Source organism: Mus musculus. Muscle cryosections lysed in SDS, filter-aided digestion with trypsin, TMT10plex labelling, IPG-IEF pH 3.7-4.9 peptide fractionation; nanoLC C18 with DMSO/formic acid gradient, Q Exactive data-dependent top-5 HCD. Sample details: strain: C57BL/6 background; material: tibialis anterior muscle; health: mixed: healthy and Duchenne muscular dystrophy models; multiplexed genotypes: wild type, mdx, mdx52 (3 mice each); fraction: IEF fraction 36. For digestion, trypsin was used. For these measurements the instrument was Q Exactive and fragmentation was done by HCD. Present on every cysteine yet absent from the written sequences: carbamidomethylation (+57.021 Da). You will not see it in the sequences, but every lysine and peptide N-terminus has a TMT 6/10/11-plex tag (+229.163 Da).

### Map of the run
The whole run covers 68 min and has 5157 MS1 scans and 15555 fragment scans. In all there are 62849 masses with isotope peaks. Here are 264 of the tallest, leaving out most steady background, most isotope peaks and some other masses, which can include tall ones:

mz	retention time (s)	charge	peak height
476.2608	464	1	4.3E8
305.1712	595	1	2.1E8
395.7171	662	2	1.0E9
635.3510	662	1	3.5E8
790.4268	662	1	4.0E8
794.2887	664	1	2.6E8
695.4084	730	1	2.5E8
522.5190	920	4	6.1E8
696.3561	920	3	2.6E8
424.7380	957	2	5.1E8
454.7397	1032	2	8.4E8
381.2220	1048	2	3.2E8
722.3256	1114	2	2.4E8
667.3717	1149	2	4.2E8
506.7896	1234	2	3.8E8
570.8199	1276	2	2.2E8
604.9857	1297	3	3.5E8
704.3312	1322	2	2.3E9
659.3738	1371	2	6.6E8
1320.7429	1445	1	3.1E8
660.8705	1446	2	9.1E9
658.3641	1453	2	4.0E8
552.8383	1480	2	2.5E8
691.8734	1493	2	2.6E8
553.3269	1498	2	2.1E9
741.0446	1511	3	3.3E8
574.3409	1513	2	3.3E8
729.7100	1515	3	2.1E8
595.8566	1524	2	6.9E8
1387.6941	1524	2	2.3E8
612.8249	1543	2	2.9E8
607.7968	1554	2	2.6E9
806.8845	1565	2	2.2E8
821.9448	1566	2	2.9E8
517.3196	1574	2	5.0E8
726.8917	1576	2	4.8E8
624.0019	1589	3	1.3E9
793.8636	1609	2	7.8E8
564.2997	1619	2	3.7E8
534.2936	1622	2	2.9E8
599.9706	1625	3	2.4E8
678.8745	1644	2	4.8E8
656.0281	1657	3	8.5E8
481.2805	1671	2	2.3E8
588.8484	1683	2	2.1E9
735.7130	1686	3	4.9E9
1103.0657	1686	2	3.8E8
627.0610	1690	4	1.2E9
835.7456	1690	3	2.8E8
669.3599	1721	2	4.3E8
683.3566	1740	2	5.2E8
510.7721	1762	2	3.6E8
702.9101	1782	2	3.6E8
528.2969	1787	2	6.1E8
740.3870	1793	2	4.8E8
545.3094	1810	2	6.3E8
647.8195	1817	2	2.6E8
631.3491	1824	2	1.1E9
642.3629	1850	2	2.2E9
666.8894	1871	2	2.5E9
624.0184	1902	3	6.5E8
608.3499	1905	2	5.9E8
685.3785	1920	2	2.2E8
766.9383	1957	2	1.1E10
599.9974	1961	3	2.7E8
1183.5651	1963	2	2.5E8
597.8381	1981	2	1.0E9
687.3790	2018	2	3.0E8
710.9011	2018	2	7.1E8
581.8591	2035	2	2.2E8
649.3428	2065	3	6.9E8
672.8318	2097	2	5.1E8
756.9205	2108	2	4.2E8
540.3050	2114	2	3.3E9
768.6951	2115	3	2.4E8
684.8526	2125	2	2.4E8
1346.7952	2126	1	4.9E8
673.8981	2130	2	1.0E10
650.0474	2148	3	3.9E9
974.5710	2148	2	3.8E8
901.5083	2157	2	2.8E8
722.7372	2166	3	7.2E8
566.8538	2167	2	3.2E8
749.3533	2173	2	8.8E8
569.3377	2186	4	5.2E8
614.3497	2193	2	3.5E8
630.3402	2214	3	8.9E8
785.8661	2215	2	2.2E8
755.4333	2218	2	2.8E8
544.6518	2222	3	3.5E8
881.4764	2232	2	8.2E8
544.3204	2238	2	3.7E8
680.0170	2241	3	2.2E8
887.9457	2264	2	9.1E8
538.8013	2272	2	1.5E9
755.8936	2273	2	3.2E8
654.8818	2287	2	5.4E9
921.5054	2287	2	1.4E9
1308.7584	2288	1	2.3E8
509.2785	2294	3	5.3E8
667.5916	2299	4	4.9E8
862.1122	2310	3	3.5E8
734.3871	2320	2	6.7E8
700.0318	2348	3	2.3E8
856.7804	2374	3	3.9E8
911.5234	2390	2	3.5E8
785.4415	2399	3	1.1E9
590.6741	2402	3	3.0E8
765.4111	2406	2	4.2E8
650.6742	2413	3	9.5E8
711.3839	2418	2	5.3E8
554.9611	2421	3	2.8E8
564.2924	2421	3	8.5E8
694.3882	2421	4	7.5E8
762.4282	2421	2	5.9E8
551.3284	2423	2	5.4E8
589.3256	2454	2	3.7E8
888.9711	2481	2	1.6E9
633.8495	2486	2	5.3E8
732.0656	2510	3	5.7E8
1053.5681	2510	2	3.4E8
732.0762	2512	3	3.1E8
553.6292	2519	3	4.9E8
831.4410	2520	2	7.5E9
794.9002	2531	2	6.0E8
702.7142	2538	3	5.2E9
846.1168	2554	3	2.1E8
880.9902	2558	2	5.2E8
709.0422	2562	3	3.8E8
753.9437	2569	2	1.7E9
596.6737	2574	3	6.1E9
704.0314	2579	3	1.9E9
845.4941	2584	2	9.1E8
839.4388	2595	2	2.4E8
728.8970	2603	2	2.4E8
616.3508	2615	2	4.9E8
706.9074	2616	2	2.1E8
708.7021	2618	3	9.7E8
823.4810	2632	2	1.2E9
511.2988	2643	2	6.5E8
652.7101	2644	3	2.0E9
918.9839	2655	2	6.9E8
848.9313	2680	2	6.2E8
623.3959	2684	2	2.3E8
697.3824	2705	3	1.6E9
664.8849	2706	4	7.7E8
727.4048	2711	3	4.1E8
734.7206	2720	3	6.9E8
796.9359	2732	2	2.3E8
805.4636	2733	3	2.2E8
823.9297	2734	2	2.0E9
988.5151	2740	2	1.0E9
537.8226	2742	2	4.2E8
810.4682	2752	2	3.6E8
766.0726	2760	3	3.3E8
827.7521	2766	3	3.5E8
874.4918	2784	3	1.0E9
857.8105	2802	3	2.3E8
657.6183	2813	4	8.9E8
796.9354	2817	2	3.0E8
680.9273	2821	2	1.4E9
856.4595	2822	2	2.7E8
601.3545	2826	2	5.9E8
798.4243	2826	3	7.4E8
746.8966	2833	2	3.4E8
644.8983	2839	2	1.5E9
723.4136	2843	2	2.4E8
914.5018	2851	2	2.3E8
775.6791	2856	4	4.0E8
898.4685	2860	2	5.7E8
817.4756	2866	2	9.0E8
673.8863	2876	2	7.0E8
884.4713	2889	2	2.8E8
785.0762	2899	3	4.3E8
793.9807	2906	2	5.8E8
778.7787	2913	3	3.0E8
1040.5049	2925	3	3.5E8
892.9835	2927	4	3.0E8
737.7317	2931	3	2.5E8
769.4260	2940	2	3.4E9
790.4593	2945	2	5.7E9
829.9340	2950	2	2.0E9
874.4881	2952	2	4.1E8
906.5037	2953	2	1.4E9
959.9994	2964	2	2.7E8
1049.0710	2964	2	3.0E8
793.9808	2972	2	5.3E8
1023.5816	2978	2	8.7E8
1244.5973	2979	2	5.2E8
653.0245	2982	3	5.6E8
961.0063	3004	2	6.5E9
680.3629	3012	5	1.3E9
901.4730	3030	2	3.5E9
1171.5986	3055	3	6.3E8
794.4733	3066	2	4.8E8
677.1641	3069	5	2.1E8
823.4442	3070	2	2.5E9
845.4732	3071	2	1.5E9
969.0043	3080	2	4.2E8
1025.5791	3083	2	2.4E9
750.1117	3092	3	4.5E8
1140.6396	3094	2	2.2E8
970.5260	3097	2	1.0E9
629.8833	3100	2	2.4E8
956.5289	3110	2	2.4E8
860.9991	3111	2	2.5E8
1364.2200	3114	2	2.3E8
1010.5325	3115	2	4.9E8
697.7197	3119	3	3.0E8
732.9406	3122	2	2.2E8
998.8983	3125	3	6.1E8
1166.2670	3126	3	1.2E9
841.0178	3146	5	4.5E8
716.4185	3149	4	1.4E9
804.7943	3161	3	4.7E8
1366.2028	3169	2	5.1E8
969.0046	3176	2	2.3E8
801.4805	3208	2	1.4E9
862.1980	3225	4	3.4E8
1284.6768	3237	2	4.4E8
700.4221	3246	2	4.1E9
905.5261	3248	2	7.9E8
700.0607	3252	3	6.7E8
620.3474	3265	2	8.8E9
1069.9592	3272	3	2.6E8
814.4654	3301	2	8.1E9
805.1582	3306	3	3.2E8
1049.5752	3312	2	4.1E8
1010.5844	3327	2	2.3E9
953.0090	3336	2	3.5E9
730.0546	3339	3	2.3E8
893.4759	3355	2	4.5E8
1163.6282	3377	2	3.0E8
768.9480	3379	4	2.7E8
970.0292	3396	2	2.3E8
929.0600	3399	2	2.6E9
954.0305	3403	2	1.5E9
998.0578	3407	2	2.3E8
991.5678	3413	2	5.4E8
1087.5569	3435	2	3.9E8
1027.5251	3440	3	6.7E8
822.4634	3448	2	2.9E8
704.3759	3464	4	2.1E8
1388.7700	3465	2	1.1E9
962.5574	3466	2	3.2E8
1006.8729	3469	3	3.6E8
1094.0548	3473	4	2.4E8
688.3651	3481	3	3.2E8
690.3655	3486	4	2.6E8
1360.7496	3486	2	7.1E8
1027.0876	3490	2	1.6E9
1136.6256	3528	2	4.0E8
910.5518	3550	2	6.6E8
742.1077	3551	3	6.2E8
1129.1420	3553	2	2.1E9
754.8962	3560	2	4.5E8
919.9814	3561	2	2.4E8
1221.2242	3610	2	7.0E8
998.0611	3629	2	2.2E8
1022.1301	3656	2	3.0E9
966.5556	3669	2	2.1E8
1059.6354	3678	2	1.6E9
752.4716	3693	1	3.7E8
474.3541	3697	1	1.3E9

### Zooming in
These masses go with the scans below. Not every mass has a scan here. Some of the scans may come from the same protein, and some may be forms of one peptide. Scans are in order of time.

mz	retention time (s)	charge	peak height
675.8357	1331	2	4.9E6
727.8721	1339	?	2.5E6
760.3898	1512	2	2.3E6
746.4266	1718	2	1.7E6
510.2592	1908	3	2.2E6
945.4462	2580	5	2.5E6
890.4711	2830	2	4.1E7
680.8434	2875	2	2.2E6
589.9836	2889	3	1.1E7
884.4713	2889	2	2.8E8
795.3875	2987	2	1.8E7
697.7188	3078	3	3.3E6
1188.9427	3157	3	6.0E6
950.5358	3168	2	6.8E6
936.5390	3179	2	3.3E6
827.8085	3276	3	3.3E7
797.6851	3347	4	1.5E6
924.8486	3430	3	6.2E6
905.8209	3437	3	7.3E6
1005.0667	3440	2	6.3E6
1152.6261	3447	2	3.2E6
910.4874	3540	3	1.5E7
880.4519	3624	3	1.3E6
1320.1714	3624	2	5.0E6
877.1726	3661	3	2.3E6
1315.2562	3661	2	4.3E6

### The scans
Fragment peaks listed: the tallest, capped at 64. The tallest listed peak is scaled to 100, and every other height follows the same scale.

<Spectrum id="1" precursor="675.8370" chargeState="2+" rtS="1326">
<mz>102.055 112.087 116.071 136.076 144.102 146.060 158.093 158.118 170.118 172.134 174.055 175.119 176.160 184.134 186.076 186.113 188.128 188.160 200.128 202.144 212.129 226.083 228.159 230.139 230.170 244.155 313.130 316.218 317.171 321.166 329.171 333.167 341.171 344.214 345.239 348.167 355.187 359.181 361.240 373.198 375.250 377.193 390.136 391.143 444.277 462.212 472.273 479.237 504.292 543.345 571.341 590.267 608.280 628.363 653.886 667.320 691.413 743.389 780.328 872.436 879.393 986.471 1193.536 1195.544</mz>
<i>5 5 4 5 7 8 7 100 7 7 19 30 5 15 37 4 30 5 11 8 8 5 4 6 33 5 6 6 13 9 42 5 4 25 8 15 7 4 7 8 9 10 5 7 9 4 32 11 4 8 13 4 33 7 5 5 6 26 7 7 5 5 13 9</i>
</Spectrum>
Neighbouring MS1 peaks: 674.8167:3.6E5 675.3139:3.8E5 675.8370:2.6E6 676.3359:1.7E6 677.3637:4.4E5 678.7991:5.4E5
Possible peptides: {"NQVGDENW[+3.9949]R": 0.90}
Marked peaks: Imm-E (102.055), Imm-R-NH3 (112.087), y1-NH3 (158.093), y1 (175.119), whole tag (230.170), a1 (316.218), b1 (344.214), y2-NH3 (348.167), a2 (444.277), y3-NH3 (462.212), b2 (472.273), y3 (479.237), a3 (543.345), b3 (571.341), y4-H2O (590.267), y4 (608.280), b4 (628.363), precursor-NH3^2+ (667.320), b5 (743.389), y6 (780.328), b6 (872.436), y7 (879.393), b7 (986.471)

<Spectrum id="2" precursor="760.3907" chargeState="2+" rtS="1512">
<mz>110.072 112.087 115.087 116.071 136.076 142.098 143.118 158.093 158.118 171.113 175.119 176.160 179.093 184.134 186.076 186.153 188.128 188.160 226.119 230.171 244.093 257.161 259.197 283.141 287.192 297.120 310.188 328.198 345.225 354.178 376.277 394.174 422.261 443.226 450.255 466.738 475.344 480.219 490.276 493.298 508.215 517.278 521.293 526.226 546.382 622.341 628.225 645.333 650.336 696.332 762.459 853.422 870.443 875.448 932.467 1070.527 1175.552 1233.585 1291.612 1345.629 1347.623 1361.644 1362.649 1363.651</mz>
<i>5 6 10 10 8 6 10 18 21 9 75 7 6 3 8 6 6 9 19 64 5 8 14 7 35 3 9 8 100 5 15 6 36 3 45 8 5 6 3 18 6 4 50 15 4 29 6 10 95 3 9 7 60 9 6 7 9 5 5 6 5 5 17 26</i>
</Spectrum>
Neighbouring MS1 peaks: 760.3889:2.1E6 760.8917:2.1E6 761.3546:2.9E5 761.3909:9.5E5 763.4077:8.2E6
Possible peptides: {"GYAEPQGAGDAVR": 0.99}
Marked peaks: Imm-R-NH3 (112.087), Imm-Y (136.076), int(AV-CO) (143.118), y1-NH3 (158.093), int(AV) (171.113), y1 (175.119), int(PQ) (226.119), whole tag (230.171), int(AGD) (244.093), y2-NH3 (257.161), a1 (259.197), int(PQG) (283.141), b1 (287.192), y3-NH3 (328.198), y3 (345.225), int(PQGA) (354.178), a2 (422.261), y4-NH3 (443.226), b2 (450.255), a3 (493.298), y5 (517.278), b3 (521.293), int(PQGAGD) (526.226), a4 (622.341), y7 (645.333), b4 (650.336), y9-NH3 (853.422), y9 (870.443), b6 (875.448), b7 (932.467), y11 (1070.527), b10 (1175.552), y12 (1233.585)

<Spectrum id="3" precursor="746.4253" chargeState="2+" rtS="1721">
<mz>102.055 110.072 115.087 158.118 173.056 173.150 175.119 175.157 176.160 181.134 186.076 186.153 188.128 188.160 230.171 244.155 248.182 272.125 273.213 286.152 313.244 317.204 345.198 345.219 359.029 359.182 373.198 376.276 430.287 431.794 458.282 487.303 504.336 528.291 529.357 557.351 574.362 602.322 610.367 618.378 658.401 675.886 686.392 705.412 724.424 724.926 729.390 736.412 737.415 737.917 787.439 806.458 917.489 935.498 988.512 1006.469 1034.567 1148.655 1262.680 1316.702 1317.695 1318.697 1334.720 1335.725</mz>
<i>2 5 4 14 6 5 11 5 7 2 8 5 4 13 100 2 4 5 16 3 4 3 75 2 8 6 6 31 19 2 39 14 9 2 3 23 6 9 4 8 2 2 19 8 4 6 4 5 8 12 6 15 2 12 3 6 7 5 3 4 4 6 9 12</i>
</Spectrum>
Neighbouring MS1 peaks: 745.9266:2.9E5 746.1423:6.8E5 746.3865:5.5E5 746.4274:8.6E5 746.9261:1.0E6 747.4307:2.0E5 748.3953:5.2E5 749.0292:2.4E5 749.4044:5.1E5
Possible peptides: {"DIVETSNQK": 0.99}
Marked peaks: Imm-E (102.055), whole tag (230.171), a1 (317.204), b1 (345.198), y1 (376.276), a2 (430.287), b2 (458.282), y2-NH3 (487.303), y2 (504.336), a3 (529.357), b3 (557.351), y3 (618.378), a4 (658.401), b4 (686.392), y4 (705.412), precursor-H2O^2+ (737.415), precursor-NH3^2+ (737.917), b5 (787.439), y5 (806.458), y6-H2O (917.489), y6 (935.498), b7 (988.512), y7 (1034.567)

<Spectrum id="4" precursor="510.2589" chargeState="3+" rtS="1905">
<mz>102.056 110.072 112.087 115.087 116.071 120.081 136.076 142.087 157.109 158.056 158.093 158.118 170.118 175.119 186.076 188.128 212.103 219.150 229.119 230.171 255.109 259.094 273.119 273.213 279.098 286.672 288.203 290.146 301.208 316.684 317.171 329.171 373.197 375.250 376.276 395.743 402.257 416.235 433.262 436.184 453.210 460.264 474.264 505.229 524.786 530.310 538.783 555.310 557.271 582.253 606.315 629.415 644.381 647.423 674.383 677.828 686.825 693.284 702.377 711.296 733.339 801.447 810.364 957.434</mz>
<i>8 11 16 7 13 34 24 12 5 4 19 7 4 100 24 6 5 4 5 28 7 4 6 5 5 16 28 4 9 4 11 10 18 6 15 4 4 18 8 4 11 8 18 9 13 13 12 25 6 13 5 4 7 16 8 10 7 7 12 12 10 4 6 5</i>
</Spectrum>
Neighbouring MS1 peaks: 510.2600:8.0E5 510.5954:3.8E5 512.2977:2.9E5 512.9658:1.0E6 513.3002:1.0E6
Possible peptides: {"ADRFVEEYDR": 0.99}
Marked peaks: Imm-E (102.056), Imm-R-NH3 (112.087), Imm-F (120.081), Imm-Y (136.076), y1-H2O (157.109), y1-NH3 (158.093), y1 (175.119), int(VE) (229.119), whole tag (230.171), int(EE) (259.094), y2-NH3 (273.119), a1 (273.213), int(YD) (279.098), b3^2+ (286.672), y2 (290.146), b1 (301.208), b2 (416.235), y3-NH3 (436.184), y3 (453.210), b6^2+ (474.264), int(FVEE) (505.229), b7^2+ (538.783), b3-NH3 (555.310), y8^2+ (557.271), y4 (582.253), b9^2+ (677.828), y5-H2O (693.284), b4-NH3 (702.377), y5 (711.296), b5-NH3 (801.447), y6 (810.364), y7 (957.434)

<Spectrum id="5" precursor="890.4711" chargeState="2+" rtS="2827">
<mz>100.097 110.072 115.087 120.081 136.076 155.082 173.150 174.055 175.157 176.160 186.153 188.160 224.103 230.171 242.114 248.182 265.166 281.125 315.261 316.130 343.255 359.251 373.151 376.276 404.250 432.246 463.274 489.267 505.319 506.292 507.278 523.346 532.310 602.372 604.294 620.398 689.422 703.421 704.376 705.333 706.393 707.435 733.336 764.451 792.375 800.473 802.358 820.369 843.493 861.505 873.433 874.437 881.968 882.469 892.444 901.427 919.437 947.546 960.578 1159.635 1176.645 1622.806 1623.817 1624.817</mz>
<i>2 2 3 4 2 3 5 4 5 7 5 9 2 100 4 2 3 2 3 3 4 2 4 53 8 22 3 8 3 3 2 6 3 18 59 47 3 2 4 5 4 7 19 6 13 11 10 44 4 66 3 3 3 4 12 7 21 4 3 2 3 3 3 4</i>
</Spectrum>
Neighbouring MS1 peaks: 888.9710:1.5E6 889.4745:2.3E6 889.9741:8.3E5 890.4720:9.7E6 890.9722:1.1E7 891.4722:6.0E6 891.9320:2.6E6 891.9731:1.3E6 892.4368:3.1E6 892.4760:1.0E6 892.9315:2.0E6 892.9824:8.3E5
Possible peptides: {"W[+15.9949]GDESVPGSPFK": 0.90}
Marked peaks: Imm-F (120.081), int(PG) (155.082), int(PGS-H2O) (224.103), whole tag (230.171), int(PGS) (242.114), y1-NH3 (359.251), y1 (376.276), a1 (404.250), b1 (432.246), b2 (489.267), y2 (523.346), b3 (604.294), y3 (620.398), y4-H2O (689.422), y4 (707.435), b4 (733.336), y5 (764.451), a5 (792.375), b5-H2O (802.358), b5 (820.369), y6-H2O (843.493), y6 (861.505), b6-H2O (901.427), b6 (919.437), y7 (960.578), y9 (1176.645)

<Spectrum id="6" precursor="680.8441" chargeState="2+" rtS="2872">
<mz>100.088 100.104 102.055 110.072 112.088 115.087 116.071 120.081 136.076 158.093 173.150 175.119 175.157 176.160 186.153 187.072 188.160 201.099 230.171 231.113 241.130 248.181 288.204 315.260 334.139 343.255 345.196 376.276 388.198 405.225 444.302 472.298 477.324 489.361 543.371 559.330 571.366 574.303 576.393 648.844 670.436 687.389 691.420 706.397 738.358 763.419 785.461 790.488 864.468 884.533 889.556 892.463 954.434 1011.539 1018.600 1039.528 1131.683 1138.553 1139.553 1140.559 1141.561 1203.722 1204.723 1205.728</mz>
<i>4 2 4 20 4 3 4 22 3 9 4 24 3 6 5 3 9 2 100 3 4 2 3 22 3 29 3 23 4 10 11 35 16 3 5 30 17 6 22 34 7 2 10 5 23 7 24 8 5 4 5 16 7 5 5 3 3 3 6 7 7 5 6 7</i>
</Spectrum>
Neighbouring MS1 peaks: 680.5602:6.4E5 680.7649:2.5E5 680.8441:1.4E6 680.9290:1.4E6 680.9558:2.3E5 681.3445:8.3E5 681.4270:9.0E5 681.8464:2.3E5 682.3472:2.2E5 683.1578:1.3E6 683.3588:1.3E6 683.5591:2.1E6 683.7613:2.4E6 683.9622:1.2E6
Possible peptides: {"ITDFGEFM[+15.9949]R": 0.99}
Marked peaks: Imm-E (102.055), Imm-R-NH3 (112.088), Imm-F (120.081), y1-NH3 (158.093), y1 (175.119), whole tag (230.171), a1 (315.260), int(FGE) (334.139), b1 (343.255), y3-CH4SO (405.225), b2 (444.302), b3 (559.330), precursor-CH4SO^2+ (648.844), b4 (706.397), y6-CH4SO (738.358), b5 (763.419), a6 (864.468), b6 (892.463), y8-CH4SO (954.434), a7 (1011.539), b7 (1039.528)

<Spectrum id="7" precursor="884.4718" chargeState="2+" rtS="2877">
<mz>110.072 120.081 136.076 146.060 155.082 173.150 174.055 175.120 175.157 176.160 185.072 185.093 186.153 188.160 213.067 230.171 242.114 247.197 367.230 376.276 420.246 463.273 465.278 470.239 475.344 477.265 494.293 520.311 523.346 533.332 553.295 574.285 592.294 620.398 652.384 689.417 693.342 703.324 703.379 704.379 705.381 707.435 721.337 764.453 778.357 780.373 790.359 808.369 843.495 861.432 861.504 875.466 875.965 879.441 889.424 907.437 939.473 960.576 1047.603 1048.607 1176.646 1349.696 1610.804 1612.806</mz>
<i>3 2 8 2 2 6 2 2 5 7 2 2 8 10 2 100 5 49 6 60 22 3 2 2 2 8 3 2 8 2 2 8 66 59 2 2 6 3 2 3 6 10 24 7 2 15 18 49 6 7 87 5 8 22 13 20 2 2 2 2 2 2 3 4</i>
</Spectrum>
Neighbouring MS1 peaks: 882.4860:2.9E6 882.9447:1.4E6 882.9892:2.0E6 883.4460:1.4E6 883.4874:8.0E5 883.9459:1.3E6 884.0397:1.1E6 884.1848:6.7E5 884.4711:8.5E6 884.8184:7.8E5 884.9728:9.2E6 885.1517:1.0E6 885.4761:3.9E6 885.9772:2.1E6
Against scan 5, this peptide measures about 12.00 Da lighter. Recurring here: scan 5's y1, y2, y3, y4, y5, y6, y7 and y9. Moved by the same mass: that scan's b1 to 420.246, b2 to 477.265, b3 to 592.294, b4 to 721.337, b5 to 808.369.
Possible peptides: {"W[+3.9949]GDESVPGSPFK": 0.90}
Marked peaks: Imm-F (120.081), int(PG) (155.082), int(SP) (185.093), whole tag (230.171), int(PGS) (242.114), y1 (376.276), b1 (420.246), b2 (477.265), y2 (523.346), b3-H2O (574.285), b3 (592.294), y3 (620.398), y4-H2O (689.417), a4 (693.342), b4-H2O (703.324), y4 (707.435), b4 (721.337), y5 (764.453), a5 (780.373), b5-H2O (790.359), b5 (808.369), y6-H2O (843.495), y6 (861.504), precursor-H2O^2+ (875.466), precursor-NH3^2+ (875.965), a6 (879.441), b6-H2O (889.424), b6 (907.437), y7 (960.576), y8 (1047.603), y8 M+1 (1048.607), y9 (1176.646)

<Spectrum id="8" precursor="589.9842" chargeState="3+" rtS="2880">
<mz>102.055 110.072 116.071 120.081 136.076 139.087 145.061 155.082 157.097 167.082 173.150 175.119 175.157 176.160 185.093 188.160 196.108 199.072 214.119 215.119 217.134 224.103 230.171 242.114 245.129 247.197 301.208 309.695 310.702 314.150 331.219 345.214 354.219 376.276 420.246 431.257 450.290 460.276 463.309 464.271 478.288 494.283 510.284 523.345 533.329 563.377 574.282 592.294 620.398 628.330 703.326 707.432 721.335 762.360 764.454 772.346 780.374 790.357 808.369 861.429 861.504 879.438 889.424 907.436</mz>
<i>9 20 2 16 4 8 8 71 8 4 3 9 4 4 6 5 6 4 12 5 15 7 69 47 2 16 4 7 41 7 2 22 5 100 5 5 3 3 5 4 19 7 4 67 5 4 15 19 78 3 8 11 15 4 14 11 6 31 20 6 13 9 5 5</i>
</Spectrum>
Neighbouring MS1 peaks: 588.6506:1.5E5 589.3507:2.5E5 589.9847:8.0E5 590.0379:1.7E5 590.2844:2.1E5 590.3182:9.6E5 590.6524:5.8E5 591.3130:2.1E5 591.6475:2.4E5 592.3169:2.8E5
The same neutral mass as scan 7, at another charge and at about the same time. Shared peaks include scan 7's b5, b6, y1, y2, y3, y4, y5 and y6.
Possible peptides: {"W[+3.9949]GDESVPGSPFK": 0.90}
Marked peaks: Imm-E (102.055), Imm-F (120.081), int(GS) (145.061), int(PG) (155.082), int(SP-CO) (157.097), int(SP-H2O) (167.082), int(SP) (185.093), int(PF-CO) (217.134), int(PGS-H2O) (224.103), whole tag (230.171), int(PGS) (242.114), int(PF) (245.129), y3^2+ (310.702), y4-H2O^2+ (345.214), y4^2+ (354.219), y1 (376.276), b1 (420.246), y6^2+ (431.257), y2 (523.345), b3-H2O (574.282), b3 (592.294), y3 (620.398), b4-H2O (703.326), y4 (707.432), b4 (721.335), y5 (764.454), a5 (780.374), b5-H2O (790.357), b5 (808.369), y6 (861.504), a6 (879.438), b6-H2O (889.424), b6 (907.436)

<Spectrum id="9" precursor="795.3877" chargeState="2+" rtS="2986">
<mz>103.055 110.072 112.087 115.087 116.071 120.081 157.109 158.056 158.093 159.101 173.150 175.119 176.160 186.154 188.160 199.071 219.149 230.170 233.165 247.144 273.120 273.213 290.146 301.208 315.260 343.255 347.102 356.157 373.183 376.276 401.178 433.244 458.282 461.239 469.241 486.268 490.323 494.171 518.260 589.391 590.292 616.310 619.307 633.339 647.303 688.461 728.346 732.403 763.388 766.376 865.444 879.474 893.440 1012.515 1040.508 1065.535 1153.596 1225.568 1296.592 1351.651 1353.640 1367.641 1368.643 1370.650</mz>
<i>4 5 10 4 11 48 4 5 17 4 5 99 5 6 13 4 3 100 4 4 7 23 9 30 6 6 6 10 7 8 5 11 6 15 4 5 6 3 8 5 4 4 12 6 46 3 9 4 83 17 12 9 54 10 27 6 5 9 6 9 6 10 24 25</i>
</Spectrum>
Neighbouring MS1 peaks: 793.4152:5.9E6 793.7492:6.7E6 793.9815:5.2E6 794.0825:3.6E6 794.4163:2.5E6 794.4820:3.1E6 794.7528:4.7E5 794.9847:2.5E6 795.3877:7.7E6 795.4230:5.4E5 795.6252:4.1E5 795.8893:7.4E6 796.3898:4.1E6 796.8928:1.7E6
Possible peptides: {"ACGEFVFLM[+15.9949]DR": 0.99}
Marked peaks: Imm-R-NH3 (112.087), Imm-F (120.081), y1-H2O (157.109), y1-NH3 (158.093), y1 (175.119), int(FV-CO) (219.149), whole tag (230.170), int(FV) (247.144), y2-NH3 (273.120), a1 (273.213), y2 (290.146), b1 (301.208), int(CGE) (347.102), y3-CH4SO (373.183), a2 (433.244), b2 (461.239), y4-CH4SO (486.268), int(CGEF) (494.171), b3 (518.260), a4 (619.307), y5-CH4SO (633.339), b4 (647.303), y6-CH4SO (732.403), precursor-CH4SO^2+ (763.388), a6 (865.444), y7-CH4SO (879.474), b6 (893.440), a7 (1012.515), b7 (1040.508), y9-CH4SO (1065.535), b8 (1153.596), y10-CH4SO (1225.568), b10-CH4SO (1351.651)

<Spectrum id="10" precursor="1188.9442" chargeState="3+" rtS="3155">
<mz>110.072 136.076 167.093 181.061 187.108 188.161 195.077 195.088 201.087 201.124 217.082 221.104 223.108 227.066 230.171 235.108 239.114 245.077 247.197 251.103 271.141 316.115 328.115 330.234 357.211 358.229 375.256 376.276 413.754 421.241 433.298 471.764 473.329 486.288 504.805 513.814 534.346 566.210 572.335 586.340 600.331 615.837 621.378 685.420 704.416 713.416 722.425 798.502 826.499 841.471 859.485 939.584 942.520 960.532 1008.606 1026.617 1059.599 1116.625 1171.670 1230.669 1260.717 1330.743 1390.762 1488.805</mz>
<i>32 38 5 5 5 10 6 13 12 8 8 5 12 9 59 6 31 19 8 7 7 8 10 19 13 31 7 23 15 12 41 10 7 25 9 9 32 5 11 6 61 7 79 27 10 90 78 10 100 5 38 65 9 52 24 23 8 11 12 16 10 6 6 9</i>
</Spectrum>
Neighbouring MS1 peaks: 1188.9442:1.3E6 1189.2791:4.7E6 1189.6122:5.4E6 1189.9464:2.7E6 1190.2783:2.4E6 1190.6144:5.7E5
Possible peptides: {"QQNLILSYAEDETDVEGTVNGVTHTSTGK": 0.99}
Marked peaks: Imm-H (110.072), Imm-Y (136.076), int(AE) (201.087), int(LS) (201.124), int(TD) (217.082), int(TH-H2O) (221.104), int(SY-CO) (223.108), int(ED-H2O) (227.066), whole tag (230.171), int(YA) (235.108), int(TH) (239.114), int(ED) (245.077), int(SY) (251.103), int(VNG) (271.141), int(AED) (316.115), a1 (330.234), b1 (358.229), y1 (376.276), y6-H2O^2+ (421.241), y2 (433.298), y7-H2O^2+ (471.764), b2 (486.288), y3 (534.346), a3 (572.335), b3 (600.331), y10^2+ (615.837), y4 (621.378), a4 (685.420), y5-H2O (704.416), b4 (713.416), y5 (722.425), a5 (798.502), b5 (826.499), y6-H2O (841.471), y6 (859.485), b6 (939.584), y7-H2O (942.520), y7 (960.532), b7-H2O (1008.606), b7 (1026.617), y8 (1059.599), y9 (1116.625), b8-H2O (1171.670), y10 (1230.669), b9 (1260.717)

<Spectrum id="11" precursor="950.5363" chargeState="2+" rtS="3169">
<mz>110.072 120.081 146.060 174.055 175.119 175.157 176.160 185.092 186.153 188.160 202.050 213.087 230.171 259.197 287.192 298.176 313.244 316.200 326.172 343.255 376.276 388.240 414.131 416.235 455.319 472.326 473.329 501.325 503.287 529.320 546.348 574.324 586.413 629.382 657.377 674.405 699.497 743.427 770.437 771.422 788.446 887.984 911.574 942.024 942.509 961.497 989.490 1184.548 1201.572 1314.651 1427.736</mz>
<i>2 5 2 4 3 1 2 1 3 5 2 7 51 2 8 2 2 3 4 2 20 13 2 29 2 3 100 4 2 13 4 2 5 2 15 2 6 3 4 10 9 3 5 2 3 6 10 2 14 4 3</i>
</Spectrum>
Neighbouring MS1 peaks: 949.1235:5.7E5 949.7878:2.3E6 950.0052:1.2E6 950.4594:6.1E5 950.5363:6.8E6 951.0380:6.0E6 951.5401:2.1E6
Possible peptides: {"GELQNW[+31.9898]PDLLPK": 0.90}
Marked peaks: int(PD-CO) (185.092), int(PD) (213.087), whole tag (230.171), a1 (259.197), b1 (287.192), int(PDL) (326.172), y1 (376.276), a2 (388.240), b2 (416.235), y2-H2O (455.319), y2 (473.329), a3 (501.325), b3 (529.320), y3 (586.413), a4 (629.382), b4 (657.377), y4 (699.497), a5 (743.427), b5 (771.422), y6 (911.574), precursor-NH3^2+ (942.024), a6 (961.497), b6 (989.490), b8-NH3 (1184.548), b8 (1201.572), b9 (1314.651), b10 (1427.736)

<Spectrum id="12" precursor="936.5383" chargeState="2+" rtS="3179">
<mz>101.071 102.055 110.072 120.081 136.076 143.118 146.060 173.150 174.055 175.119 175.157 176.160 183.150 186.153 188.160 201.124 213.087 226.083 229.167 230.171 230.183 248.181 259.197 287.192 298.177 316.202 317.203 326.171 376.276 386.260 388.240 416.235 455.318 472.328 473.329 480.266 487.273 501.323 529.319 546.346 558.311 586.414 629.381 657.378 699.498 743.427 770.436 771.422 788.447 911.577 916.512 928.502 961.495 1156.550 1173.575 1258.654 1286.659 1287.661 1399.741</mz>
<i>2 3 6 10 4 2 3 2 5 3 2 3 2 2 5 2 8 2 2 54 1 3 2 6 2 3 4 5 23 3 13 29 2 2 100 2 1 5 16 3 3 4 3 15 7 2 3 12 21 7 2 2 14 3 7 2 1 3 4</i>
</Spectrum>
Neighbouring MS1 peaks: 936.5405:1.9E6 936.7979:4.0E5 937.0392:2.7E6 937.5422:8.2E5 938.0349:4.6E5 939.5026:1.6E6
Compared with scan 11, this peptide measures about 28.00 Da lighter. The peaks in common include scan 11's b3, b4, b5, y1, y2, y3, y4 and y6. Moved by the same mass: that scan's b6 to 961.495, b8 to 1173.575, b9 to 1286.659, b10 to 1399.741.
Possible peptides: {"GELQNW[+3.9949]PDLLPK": 0.90}
Marked peaks: Imm-Q (101.071), Imm-E (102.055), int(PD) (213.087), whole tag (230.171), a1 (259.197), b1 (287.192), int(PDL) (326.171), y1 (376.276), a2 (388.240), b2 (416.235), y2-H2O (455.318), y2 (473.329), a3 (501.323), b3 (529.319), y3 (586.414), a4 (629.381), b4 (657.378), y4 (699.498), a5 (743.427), b5 (771.422), y6 (911.577), b6 (961.495), b8-NH3 (1156.550), b8 (1173.575), b9 (1286.659), b10 (1399.741)

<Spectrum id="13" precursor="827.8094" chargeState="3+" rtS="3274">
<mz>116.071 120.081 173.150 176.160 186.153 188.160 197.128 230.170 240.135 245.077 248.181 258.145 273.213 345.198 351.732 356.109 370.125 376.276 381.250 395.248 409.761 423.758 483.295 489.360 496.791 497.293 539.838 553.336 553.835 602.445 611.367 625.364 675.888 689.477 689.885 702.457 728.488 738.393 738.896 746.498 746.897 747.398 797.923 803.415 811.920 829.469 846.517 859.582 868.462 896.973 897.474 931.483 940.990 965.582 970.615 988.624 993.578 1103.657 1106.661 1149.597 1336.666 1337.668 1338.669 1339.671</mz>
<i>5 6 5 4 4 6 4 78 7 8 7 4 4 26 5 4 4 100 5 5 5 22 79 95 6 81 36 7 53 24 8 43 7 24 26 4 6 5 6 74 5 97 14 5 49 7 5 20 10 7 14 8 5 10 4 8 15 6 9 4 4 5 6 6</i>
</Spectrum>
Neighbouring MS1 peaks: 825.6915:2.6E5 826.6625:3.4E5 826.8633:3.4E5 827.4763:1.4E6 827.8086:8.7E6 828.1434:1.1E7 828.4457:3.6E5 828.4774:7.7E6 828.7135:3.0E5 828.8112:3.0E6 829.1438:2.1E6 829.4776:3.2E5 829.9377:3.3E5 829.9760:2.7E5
Possible peptides: {"DKSGFIE[+14.0157]EDELGSILK": 0.85}
Marked peaks: Imm-F (120.081), whole tag (230.170), int(LGS-H2O) (240.135), int(ED) (245.077), int(LGS) (258.145), b1 (345.198), b2^2+ (351.732), y1 (376.276), b3^2+ (395.248), b4^2+ (423.758), y2 (489.360), b5^2+ (497.293), b6^2+ (553.835), y3 (602.445), b7^2+ (625.364), y4 (689.477), b8^2+ (689.885), b2 (702.457), y5-H2O (728.488), b9-H2O^2+ (738.393), b9-H2O^2+ M+1 (738.896), y5 (746.498), b9^2+ (747.398), b10^2+ (811.920), b4 (846.517), y6 (859.582), b11^2+ (868.462), b12^2+ (896.973), b12^2+ M+1 (897.474), b13-H2O^2+ (931.483), a5 (965.582), y7-H2O (970.615), y7 (988.624), b5 (993.578), y8 (1103.657), b6 (1106.661)

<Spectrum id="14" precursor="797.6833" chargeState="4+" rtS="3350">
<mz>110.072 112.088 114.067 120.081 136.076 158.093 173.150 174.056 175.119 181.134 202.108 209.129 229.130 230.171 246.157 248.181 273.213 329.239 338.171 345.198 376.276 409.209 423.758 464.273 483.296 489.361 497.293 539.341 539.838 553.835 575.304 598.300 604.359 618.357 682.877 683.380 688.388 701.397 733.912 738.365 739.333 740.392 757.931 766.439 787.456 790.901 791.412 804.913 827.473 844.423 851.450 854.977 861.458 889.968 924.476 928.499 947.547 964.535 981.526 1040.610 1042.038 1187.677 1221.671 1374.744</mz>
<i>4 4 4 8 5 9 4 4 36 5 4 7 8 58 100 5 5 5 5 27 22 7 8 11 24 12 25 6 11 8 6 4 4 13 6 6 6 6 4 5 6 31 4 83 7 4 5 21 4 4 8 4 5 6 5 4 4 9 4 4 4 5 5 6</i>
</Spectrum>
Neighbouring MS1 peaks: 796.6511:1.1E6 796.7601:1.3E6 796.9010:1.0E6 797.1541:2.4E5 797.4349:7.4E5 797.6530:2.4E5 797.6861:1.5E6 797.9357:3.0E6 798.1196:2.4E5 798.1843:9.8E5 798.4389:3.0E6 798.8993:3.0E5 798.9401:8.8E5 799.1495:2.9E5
Compared with scan 13, the neutral mass is about 706.30 Da heavier. The peaks in common include scan 13's b1, b4^2+, b5^2+ and b6^2+.
Possible peptides: {"DKSGFIEEDELGSILKGFSSDAR": 0.99}
Marked peaks: Imm-R-NH3 (112.088), Imm-F (120.081), y1-NH3 (158.093), y1 (175.119), y2-NH3 (229.130), whole tag (230.171), y2 (246.157), b1 (345.198), b4^2+ (423.758), b5^2+ (497.293), b6^2+ (553.835), b7^2+ (618.357), b8^2+ (682.877), b8^2+ M+1 (683.380), y12^2+ (733.912), y7 (739.333), b9^2+ (740.392), b10^2+ (804.913), y14^2+ (854.977), b11^2+ (861.458), b12^2+ (889.968), b13-H2O^2+ (924.476), b21^3+ (981.526)

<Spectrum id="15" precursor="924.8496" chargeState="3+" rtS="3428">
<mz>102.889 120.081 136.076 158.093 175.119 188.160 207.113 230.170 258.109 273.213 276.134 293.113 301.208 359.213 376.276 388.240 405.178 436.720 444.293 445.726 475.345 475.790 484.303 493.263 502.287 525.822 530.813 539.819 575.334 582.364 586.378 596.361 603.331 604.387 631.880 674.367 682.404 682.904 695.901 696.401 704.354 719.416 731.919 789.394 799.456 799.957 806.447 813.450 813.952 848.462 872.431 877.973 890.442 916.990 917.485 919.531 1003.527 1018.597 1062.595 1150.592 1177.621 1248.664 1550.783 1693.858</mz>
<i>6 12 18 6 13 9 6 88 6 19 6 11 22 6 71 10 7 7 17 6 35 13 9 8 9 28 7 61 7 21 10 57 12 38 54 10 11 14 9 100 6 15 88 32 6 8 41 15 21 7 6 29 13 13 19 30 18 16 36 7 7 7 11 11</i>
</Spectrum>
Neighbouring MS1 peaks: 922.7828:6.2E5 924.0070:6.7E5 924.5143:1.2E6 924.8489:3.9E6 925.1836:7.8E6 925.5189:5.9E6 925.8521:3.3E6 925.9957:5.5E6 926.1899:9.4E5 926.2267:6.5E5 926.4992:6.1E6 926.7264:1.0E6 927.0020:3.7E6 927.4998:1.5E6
Possible peptides: {"EKFSQLAEAYEVLSDEVK": 0.99}
Marked peaks: Imm-F (120.081), Imm-Y (136.076), whole tag (230.170), int(YE) (293.113), b1 (359.213), y1 (376.276), y2 (475.345), b4^2+ (475.790), b5-H2O^2+ (530.813), b5^2+ (539.819), y3-H2O (586.378), b6^2+ (596.361), y3 (604.387), b7^2+ (631.880), b8^2+ (696.401), y4 (719.416), b9^2+ (731.919), y5 (806.447), b10^2+ (813.450), b10^2+ M+1 (813.952), b11^2+ (877.973), y6 (919.531), y7 (1018.597)

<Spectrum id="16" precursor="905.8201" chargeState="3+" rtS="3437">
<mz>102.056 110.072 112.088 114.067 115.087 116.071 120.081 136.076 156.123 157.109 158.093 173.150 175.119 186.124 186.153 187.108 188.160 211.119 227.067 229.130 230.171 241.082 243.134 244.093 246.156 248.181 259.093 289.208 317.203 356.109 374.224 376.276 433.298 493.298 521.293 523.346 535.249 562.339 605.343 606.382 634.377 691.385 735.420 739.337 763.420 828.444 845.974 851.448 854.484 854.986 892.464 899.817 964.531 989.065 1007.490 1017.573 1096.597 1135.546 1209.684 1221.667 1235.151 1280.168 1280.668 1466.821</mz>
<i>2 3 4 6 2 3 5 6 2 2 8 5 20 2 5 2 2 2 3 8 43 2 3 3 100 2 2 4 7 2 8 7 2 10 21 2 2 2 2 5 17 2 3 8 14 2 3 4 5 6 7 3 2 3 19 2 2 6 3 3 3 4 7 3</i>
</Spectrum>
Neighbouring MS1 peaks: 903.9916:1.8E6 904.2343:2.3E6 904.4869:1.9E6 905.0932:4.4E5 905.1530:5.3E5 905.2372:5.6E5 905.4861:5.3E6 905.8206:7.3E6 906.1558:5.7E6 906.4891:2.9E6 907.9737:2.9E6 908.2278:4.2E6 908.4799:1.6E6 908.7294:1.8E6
Relative to scan 14, the neutral mass is about 472.27 Da lighter. Recurring here: scan 14's y1, y2 and y7.
Possible peptides: {"SGFIEEDELGSILKGFSSDAR": 0.90}
Marked peaks: Imm-E (102.056), Imm-R-NH3 (112.088), Imm-F (120.081), y1-H2O (157.109), y1-NH3 (158.093), y1 (175.119), y2-NH3 (229.130), whole tag (230.171), int(EE-H2O) (241.082), int(IE) (243.134), y2 (246.156), int(EE) (259.093), a1 (289.208), b1 (317.203), b2 (374.224), a3 (493.298), b3 (521.293), y5 (535.249), y9^2+ (605.343), a4 (606.382), b4 (634.377), y7 (739.337), b5 (763.420), y14-H2O^2+ (845.974), b6 (892.464), precursor-H2O^3+ (899.817), b7 (1007.490), b15^2+ (1017.573), y8 (1096.597), y9 (1209.684), y12 (1466.821)

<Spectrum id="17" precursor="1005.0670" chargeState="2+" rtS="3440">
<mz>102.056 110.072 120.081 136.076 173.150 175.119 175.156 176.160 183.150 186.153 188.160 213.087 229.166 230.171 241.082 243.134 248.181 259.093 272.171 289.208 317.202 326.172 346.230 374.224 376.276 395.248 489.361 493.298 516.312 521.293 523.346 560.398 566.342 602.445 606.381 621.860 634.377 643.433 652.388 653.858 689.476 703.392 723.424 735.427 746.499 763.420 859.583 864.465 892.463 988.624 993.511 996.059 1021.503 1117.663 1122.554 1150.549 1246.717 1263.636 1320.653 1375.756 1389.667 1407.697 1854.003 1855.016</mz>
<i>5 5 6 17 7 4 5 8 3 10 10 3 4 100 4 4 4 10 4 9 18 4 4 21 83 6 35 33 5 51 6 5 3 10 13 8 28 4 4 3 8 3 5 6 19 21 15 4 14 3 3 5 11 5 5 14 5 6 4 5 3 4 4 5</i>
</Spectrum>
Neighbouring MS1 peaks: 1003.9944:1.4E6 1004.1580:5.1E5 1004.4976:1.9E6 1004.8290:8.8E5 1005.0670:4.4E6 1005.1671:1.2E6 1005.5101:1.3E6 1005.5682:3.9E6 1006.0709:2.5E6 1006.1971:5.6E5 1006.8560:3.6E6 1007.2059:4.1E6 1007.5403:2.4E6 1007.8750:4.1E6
Possible peptides: not identified

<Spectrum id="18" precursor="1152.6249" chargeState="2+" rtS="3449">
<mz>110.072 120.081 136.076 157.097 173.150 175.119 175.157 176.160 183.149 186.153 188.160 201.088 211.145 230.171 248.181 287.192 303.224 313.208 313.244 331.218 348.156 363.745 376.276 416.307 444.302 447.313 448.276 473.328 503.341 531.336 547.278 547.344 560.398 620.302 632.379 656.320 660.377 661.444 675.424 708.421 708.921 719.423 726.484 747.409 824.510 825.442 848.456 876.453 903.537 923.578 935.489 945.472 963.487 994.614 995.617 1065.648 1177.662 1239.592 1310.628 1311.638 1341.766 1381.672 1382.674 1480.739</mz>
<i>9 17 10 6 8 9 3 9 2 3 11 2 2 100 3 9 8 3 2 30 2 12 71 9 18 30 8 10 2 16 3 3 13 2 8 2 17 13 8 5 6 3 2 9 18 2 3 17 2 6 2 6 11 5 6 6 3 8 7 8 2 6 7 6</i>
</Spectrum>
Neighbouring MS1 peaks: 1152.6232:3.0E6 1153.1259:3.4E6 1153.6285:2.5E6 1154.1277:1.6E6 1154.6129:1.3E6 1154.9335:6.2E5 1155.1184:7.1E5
Possible peptides: {"TLSESESFEAAVYTLAK": 0.99}
Marked peaks: Imm-F (120.081), Imm-Y (136.076), int(EA) (201.088), whole tag (230.171), a1 (303.224), b1 (331.218), int(FEA) (348.156), y1 (376.276), a2 (416.307), b2 (444.302), y2 (447.313), a3 (503.341), b3 (531.336), y3 (560.398), a4 (632.379), b4 (660.377), y4 (661.444), b5 (747.409), y5 (824.510), a6 (848.456), b6 (876.453), y6 (923.578), a7 (935.489), b7-H2O (945.472), b7 (963.487), y7 (994.614), y7 M+1 (995.617), y8 (1065.648), y9-NH3 (1177.662), b9 (1239.592), b10 (1310.628), b10 M+1 (1311.638), y10 (1341.766), b11 (1381.672), b11 M+1 (1382.674), b12 (1480.739)

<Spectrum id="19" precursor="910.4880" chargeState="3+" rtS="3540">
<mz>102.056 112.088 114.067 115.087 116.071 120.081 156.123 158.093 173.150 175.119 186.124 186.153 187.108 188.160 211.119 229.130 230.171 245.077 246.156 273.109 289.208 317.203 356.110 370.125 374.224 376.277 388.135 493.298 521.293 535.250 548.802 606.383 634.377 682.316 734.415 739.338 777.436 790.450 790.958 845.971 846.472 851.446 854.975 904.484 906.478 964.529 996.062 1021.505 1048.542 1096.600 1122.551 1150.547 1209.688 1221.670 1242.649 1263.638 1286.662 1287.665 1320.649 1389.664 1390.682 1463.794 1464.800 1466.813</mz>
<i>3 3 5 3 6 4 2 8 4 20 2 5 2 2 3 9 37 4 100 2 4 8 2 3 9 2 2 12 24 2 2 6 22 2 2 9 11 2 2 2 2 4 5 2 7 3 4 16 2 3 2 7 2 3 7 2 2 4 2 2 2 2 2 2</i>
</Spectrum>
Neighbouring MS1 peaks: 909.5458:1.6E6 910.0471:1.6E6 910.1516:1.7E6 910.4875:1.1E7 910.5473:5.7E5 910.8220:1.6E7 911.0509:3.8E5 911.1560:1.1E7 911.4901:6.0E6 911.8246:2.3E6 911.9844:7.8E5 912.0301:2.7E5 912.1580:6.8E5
Compared with scan 16, this peptide measures about 14.00 Da heavier. Recurring here: scan 16's b4, y1, y2, y5, y7, y8, y9 and y12. Moved by the same mass: scan 16's b5 to 777.436, b6 to 906.478, b7 to 1021.505.
Possible peptides: {"SGFIE[+14.0157]EDELGSILKGFSSDAR": 0.90}
Marked peaks: Imm-E (102.056), Imm-R-NH3 (112.088), Imm-F (120.081), y1-NH3 (158.093), y1 (175.119), y2-NH3 (229.130), whole tag (230.171), int(ED) (245.077), y2 (246.156), int(E[+14.0157]E) (273.109), a1 (289.208), b1 (317.203), int(E[+14.0157]ED-H2O) (370.125), b2 (374.224), int(E[+14.0157]ED) (388.135), a3 (493.298), b3 (521.293), y5 (535.250), y8^2+ (548.802), a4 (606.383), b4 (634.377), y6 (682.316), y7 (739.338), b5 (777.436), y13^2+ (790.450), y13^2+ M+1 (790.958), y14-H2O^2+ (845.971), y14-H2O^2+ M+1 (846.472), y14^2+ (854.975), precursor-H2O^3+ (904.484), b6 (906.478), b14^2+ (996.062), b7 (1021.505), y17^2+ (1048.542), y8 (1096.600), a8 (1122.551), b8 (1150.547), y9 (1209.688), b19^2+ (1242.649), b9 (1263.638), b10 (1320.649), b11-H2O (1389.664), y12 (1466.813)

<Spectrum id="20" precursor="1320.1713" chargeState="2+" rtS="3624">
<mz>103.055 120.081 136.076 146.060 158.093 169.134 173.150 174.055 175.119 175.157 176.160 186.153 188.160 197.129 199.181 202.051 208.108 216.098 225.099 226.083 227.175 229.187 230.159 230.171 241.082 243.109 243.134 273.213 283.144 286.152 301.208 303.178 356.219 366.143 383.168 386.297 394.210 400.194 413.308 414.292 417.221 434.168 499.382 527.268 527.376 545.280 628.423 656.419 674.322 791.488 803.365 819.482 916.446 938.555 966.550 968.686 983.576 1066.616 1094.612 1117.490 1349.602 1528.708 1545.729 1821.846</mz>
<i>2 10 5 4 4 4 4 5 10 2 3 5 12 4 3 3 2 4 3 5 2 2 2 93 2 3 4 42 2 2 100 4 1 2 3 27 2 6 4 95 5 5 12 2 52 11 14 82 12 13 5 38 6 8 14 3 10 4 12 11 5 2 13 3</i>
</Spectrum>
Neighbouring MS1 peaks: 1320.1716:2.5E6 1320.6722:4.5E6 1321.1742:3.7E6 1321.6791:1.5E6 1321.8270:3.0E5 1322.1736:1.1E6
Possible peptides: {"ALLEYFQPVSQW[+31.9898]LEEQNQR": 0.90}
Marked peaks: Imm-F (120.081), Imm-Y (136.076), y1-NH3 (158.093), int(PV-CO) (169.134), y1 (175.119), int(PV) (197.129), int(LL-CO) (199.181), int(SQ) (216.098), int(LL) (227.175), whole tag (230.171), int(QN) (243.109), int(LE) (243.134), a1 (273.213), y2-NH3 (286.152), b1 (301.208), y2 (303.178), int(LLE) (356.219), a2 (386.297), y3-NH3 (400.194), b2 (414.292), y3 (417.221), int(SQW[+31.9898]) (434.168), a3 (499.382), y4-H2O (527.268), b3 (527.376), y4 (545.280), a4 (628.423), b4 (656.419), y5 (674.322), a5 (791.488), y6 (803.365), b5 (819.482), y7 (916.446), a6 (938.555), b6 (966.550), a7 (1066.616), b7 (1094.612), y8-NH3 (1117.490), y10 (1349.602), y12-NH3 (1528.708), y12 (1545.729)

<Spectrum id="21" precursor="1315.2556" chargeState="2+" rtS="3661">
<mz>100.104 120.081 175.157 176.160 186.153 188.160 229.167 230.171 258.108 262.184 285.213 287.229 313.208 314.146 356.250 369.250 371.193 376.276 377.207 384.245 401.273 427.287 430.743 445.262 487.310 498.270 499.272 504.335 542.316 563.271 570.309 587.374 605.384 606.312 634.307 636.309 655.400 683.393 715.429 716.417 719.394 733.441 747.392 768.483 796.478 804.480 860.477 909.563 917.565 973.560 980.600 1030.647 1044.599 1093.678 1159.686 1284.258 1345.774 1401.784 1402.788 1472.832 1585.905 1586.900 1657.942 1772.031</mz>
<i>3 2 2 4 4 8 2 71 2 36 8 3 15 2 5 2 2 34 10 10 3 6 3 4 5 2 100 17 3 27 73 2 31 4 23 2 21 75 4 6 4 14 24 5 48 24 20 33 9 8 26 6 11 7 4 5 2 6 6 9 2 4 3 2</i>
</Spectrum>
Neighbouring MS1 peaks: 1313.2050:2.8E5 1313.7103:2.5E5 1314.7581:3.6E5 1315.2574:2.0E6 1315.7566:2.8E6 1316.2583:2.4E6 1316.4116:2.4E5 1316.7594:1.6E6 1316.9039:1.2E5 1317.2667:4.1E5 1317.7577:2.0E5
Possible peptides: {"M[+15.9949]ADAIILAIAGGQELLAQTQK": 0.99}
Marked peaks: whole tag (230.171), int(ADA) (258.108), int(AGGQ) (314.146), int(LAIA) (369.250), int(QEL) (371.193), y1 (376.276), b1 (377.207), b2-CH4SO (384.245), y2-NH3 (487.310), b3-CH4SO (499.272), y2 (504.335), b3 (563.271), b4-CH4SO (570.309), y3-H2O (587.374), y3 (605.384), a4 (606.312), b4 (634.307), b5-CH4SO (683.393), y4-H2O (715.429), y4-NH3 (716.417), a5 (719.394), y4 (733.441), b5 (747.392), b6-CH4SO (796.478), y5 (804.480), b6 (860.477), b7-CH4SO (909.563), y6 (917.565), b7 (973.560), b8-CH4SO (980.600), y7 (1030.647), b8 (1044.599), b9-CH4SO (1093.678), y8 (1159.686), y11 (1401.784), y11 M+1 (1402.788), y12 (1472.832), y13 (1585.905), y13 M+1 (1586.900)

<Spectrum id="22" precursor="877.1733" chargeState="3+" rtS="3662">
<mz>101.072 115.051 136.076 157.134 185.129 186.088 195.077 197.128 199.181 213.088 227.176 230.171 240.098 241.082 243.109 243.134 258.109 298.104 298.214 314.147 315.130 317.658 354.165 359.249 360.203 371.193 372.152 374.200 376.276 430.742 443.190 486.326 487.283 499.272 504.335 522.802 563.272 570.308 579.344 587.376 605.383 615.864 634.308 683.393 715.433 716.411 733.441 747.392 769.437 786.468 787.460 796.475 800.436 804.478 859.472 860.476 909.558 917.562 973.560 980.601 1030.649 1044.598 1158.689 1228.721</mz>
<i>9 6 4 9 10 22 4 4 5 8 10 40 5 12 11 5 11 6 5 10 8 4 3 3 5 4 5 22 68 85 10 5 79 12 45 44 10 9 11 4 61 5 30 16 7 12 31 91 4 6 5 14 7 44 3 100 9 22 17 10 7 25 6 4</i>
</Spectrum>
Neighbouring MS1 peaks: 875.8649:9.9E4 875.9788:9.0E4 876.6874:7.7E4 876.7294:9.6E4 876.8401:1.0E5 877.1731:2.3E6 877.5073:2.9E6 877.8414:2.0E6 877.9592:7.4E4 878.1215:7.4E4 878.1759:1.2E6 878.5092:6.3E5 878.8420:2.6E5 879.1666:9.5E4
Same neutral mass as scan 21, in a different charge state and at about the same time. Recurring here: that scan's b8, y1, y2, y3, y4, y5, y6 and y7.
Possible peptides: {"M[+15.9949]ADAIILAIAGGQELLAQTQK": 0.99}
Marked peaks: Imm-Q (101.072), int(GG) (115.051), int(AI-CO) (157.134), int(AI) (185.129), int(GQ) (186.088), int(II-CO) (199.181), int(II) (227.176), whole tag (230.171), int(QE-H2O) (240.098), int(GGQ) (243.109), int(EL) (243.134), int(QE) (258.109), int(AII) (298.214), int(AGGQ) (314.147), int(GQE) (315.130), y1-NH3 (359.249), int(QEL) (371.193), int(GGQE) (372.152), y1 (376.276), y2-H2O (486.326), b3-CH4SO (499.272), y2 (504.335), b3 (563.272), b4-CH4SO (570.308), y3-H2O (587.376), y3 (605.383), b4 (634.308), b5-CH4SO (683.393), y4-H2O (715.433), y4-NH3 (716.411), y4 (733.441), b5 (747.392), y5-H2O (786.468), y5-NH3 (787.460), b6-CH4SO (796.475), y5 (804.478), b6 (860.476), b7-CH4SO (909.558), y6 (917.562), b7 (973.560), b8-CH4SO (980.601), y7 (1030.649), b8 (1044.598), b10 (1228.721)

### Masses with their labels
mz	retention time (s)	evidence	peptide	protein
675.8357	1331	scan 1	NQVGDENW[+3.9949]R	Tnpo1
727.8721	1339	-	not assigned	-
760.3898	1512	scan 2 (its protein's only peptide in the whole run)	GYAEPQGAGDAVR	Mblac1 (rests on one peptide)
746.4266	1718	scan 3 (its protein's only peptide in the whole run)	DIVETSNQK	Cmtr1 (rests on one peptide)
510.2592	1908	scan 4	ADRFVEEYDR	Ace
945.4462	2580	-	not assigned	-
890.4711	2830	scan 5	W[+15.9949]GDESVPGSPFK	Flnc
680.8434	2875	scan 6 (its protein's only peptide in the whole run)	ITDFGEFM[+15.9949]R	IntS13 (rests on one peptide)
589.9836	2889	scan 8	W[+3.9949]GDESVPGSPFK	Flnc
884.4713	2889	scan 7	W[+3.9949]GDESVPGSPFK	Flnc
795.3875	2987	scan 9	ACGEFVFLM[+15.9949]DR	Vwa5a
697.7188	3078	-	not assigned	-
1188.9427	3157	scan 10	QQNLILSYAEDETDVEGTVNGVTHTSTGK	a variant or close relative of Dnaja3
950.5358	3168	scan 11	GELQNW[+31.9898]PDLLPK	Tnpo1
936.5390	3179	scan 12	GELQNW[+3.9949]PDLLPK	Tnpo1
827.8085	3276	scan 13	DKSGFIE[+14.0157]EDELGSILK	Pvalb
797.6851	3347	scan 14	DKSGFIEEDELGSILKGFSSDAR	Pvalb
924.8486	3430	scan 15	EKFSQLAEAYEVLSDEVK	Dnaja3
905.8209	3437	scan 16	SGFIEEDELGSILKGFSSDAR	Pvalb
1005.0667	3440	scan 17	not assigned	-
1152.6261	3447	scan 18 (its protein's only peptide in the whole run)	TLSESESFEAAVYTLAK	Naaa (rests on one peptide)
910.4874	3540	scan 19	SGFIE[+14.0157]EDELGSILKGFSSDAR	Pvalb
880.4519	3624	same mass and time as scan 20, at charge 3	ALLEYFQPVSQW[+31.9898]LEEQNQR	Ace
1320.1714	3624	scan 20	ALLEYFQPVSQW[+31.9898]LEEQNQR	Ace
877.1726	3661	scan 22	M[+15.9949]ADAIILAIAGGQELLAQTQK	Sec31a
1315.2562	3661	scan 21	M[+15.9949]ADAIILAIAGGQELLAQTQK	Sec31a

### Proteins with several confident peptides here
- Scans 1, 11 and 12: 2 peptides of Transportin-1 (Tnpo1, Q8BFY9). These scans cover residues 129-140 and 870-878 of its 898 residues.
- Scans 4 and 20: 2 peptides of Angiotensin-converting enzyme (Ace, P09470). These scans cover residues 603-621 and 654-663 of its 1312 residues.
- Scans 10 and 15: 2 peptides of DnaJ homolog subfamily A member 3, mitochondrial (Dnaja3, Q99M87) or of its close relatives.
- Scans 13, 14, 16 and 19: 3 peptides of Parvalbumin alpha (Pvalb, P32848). These scans cover residues 54-76 of its 110 residues.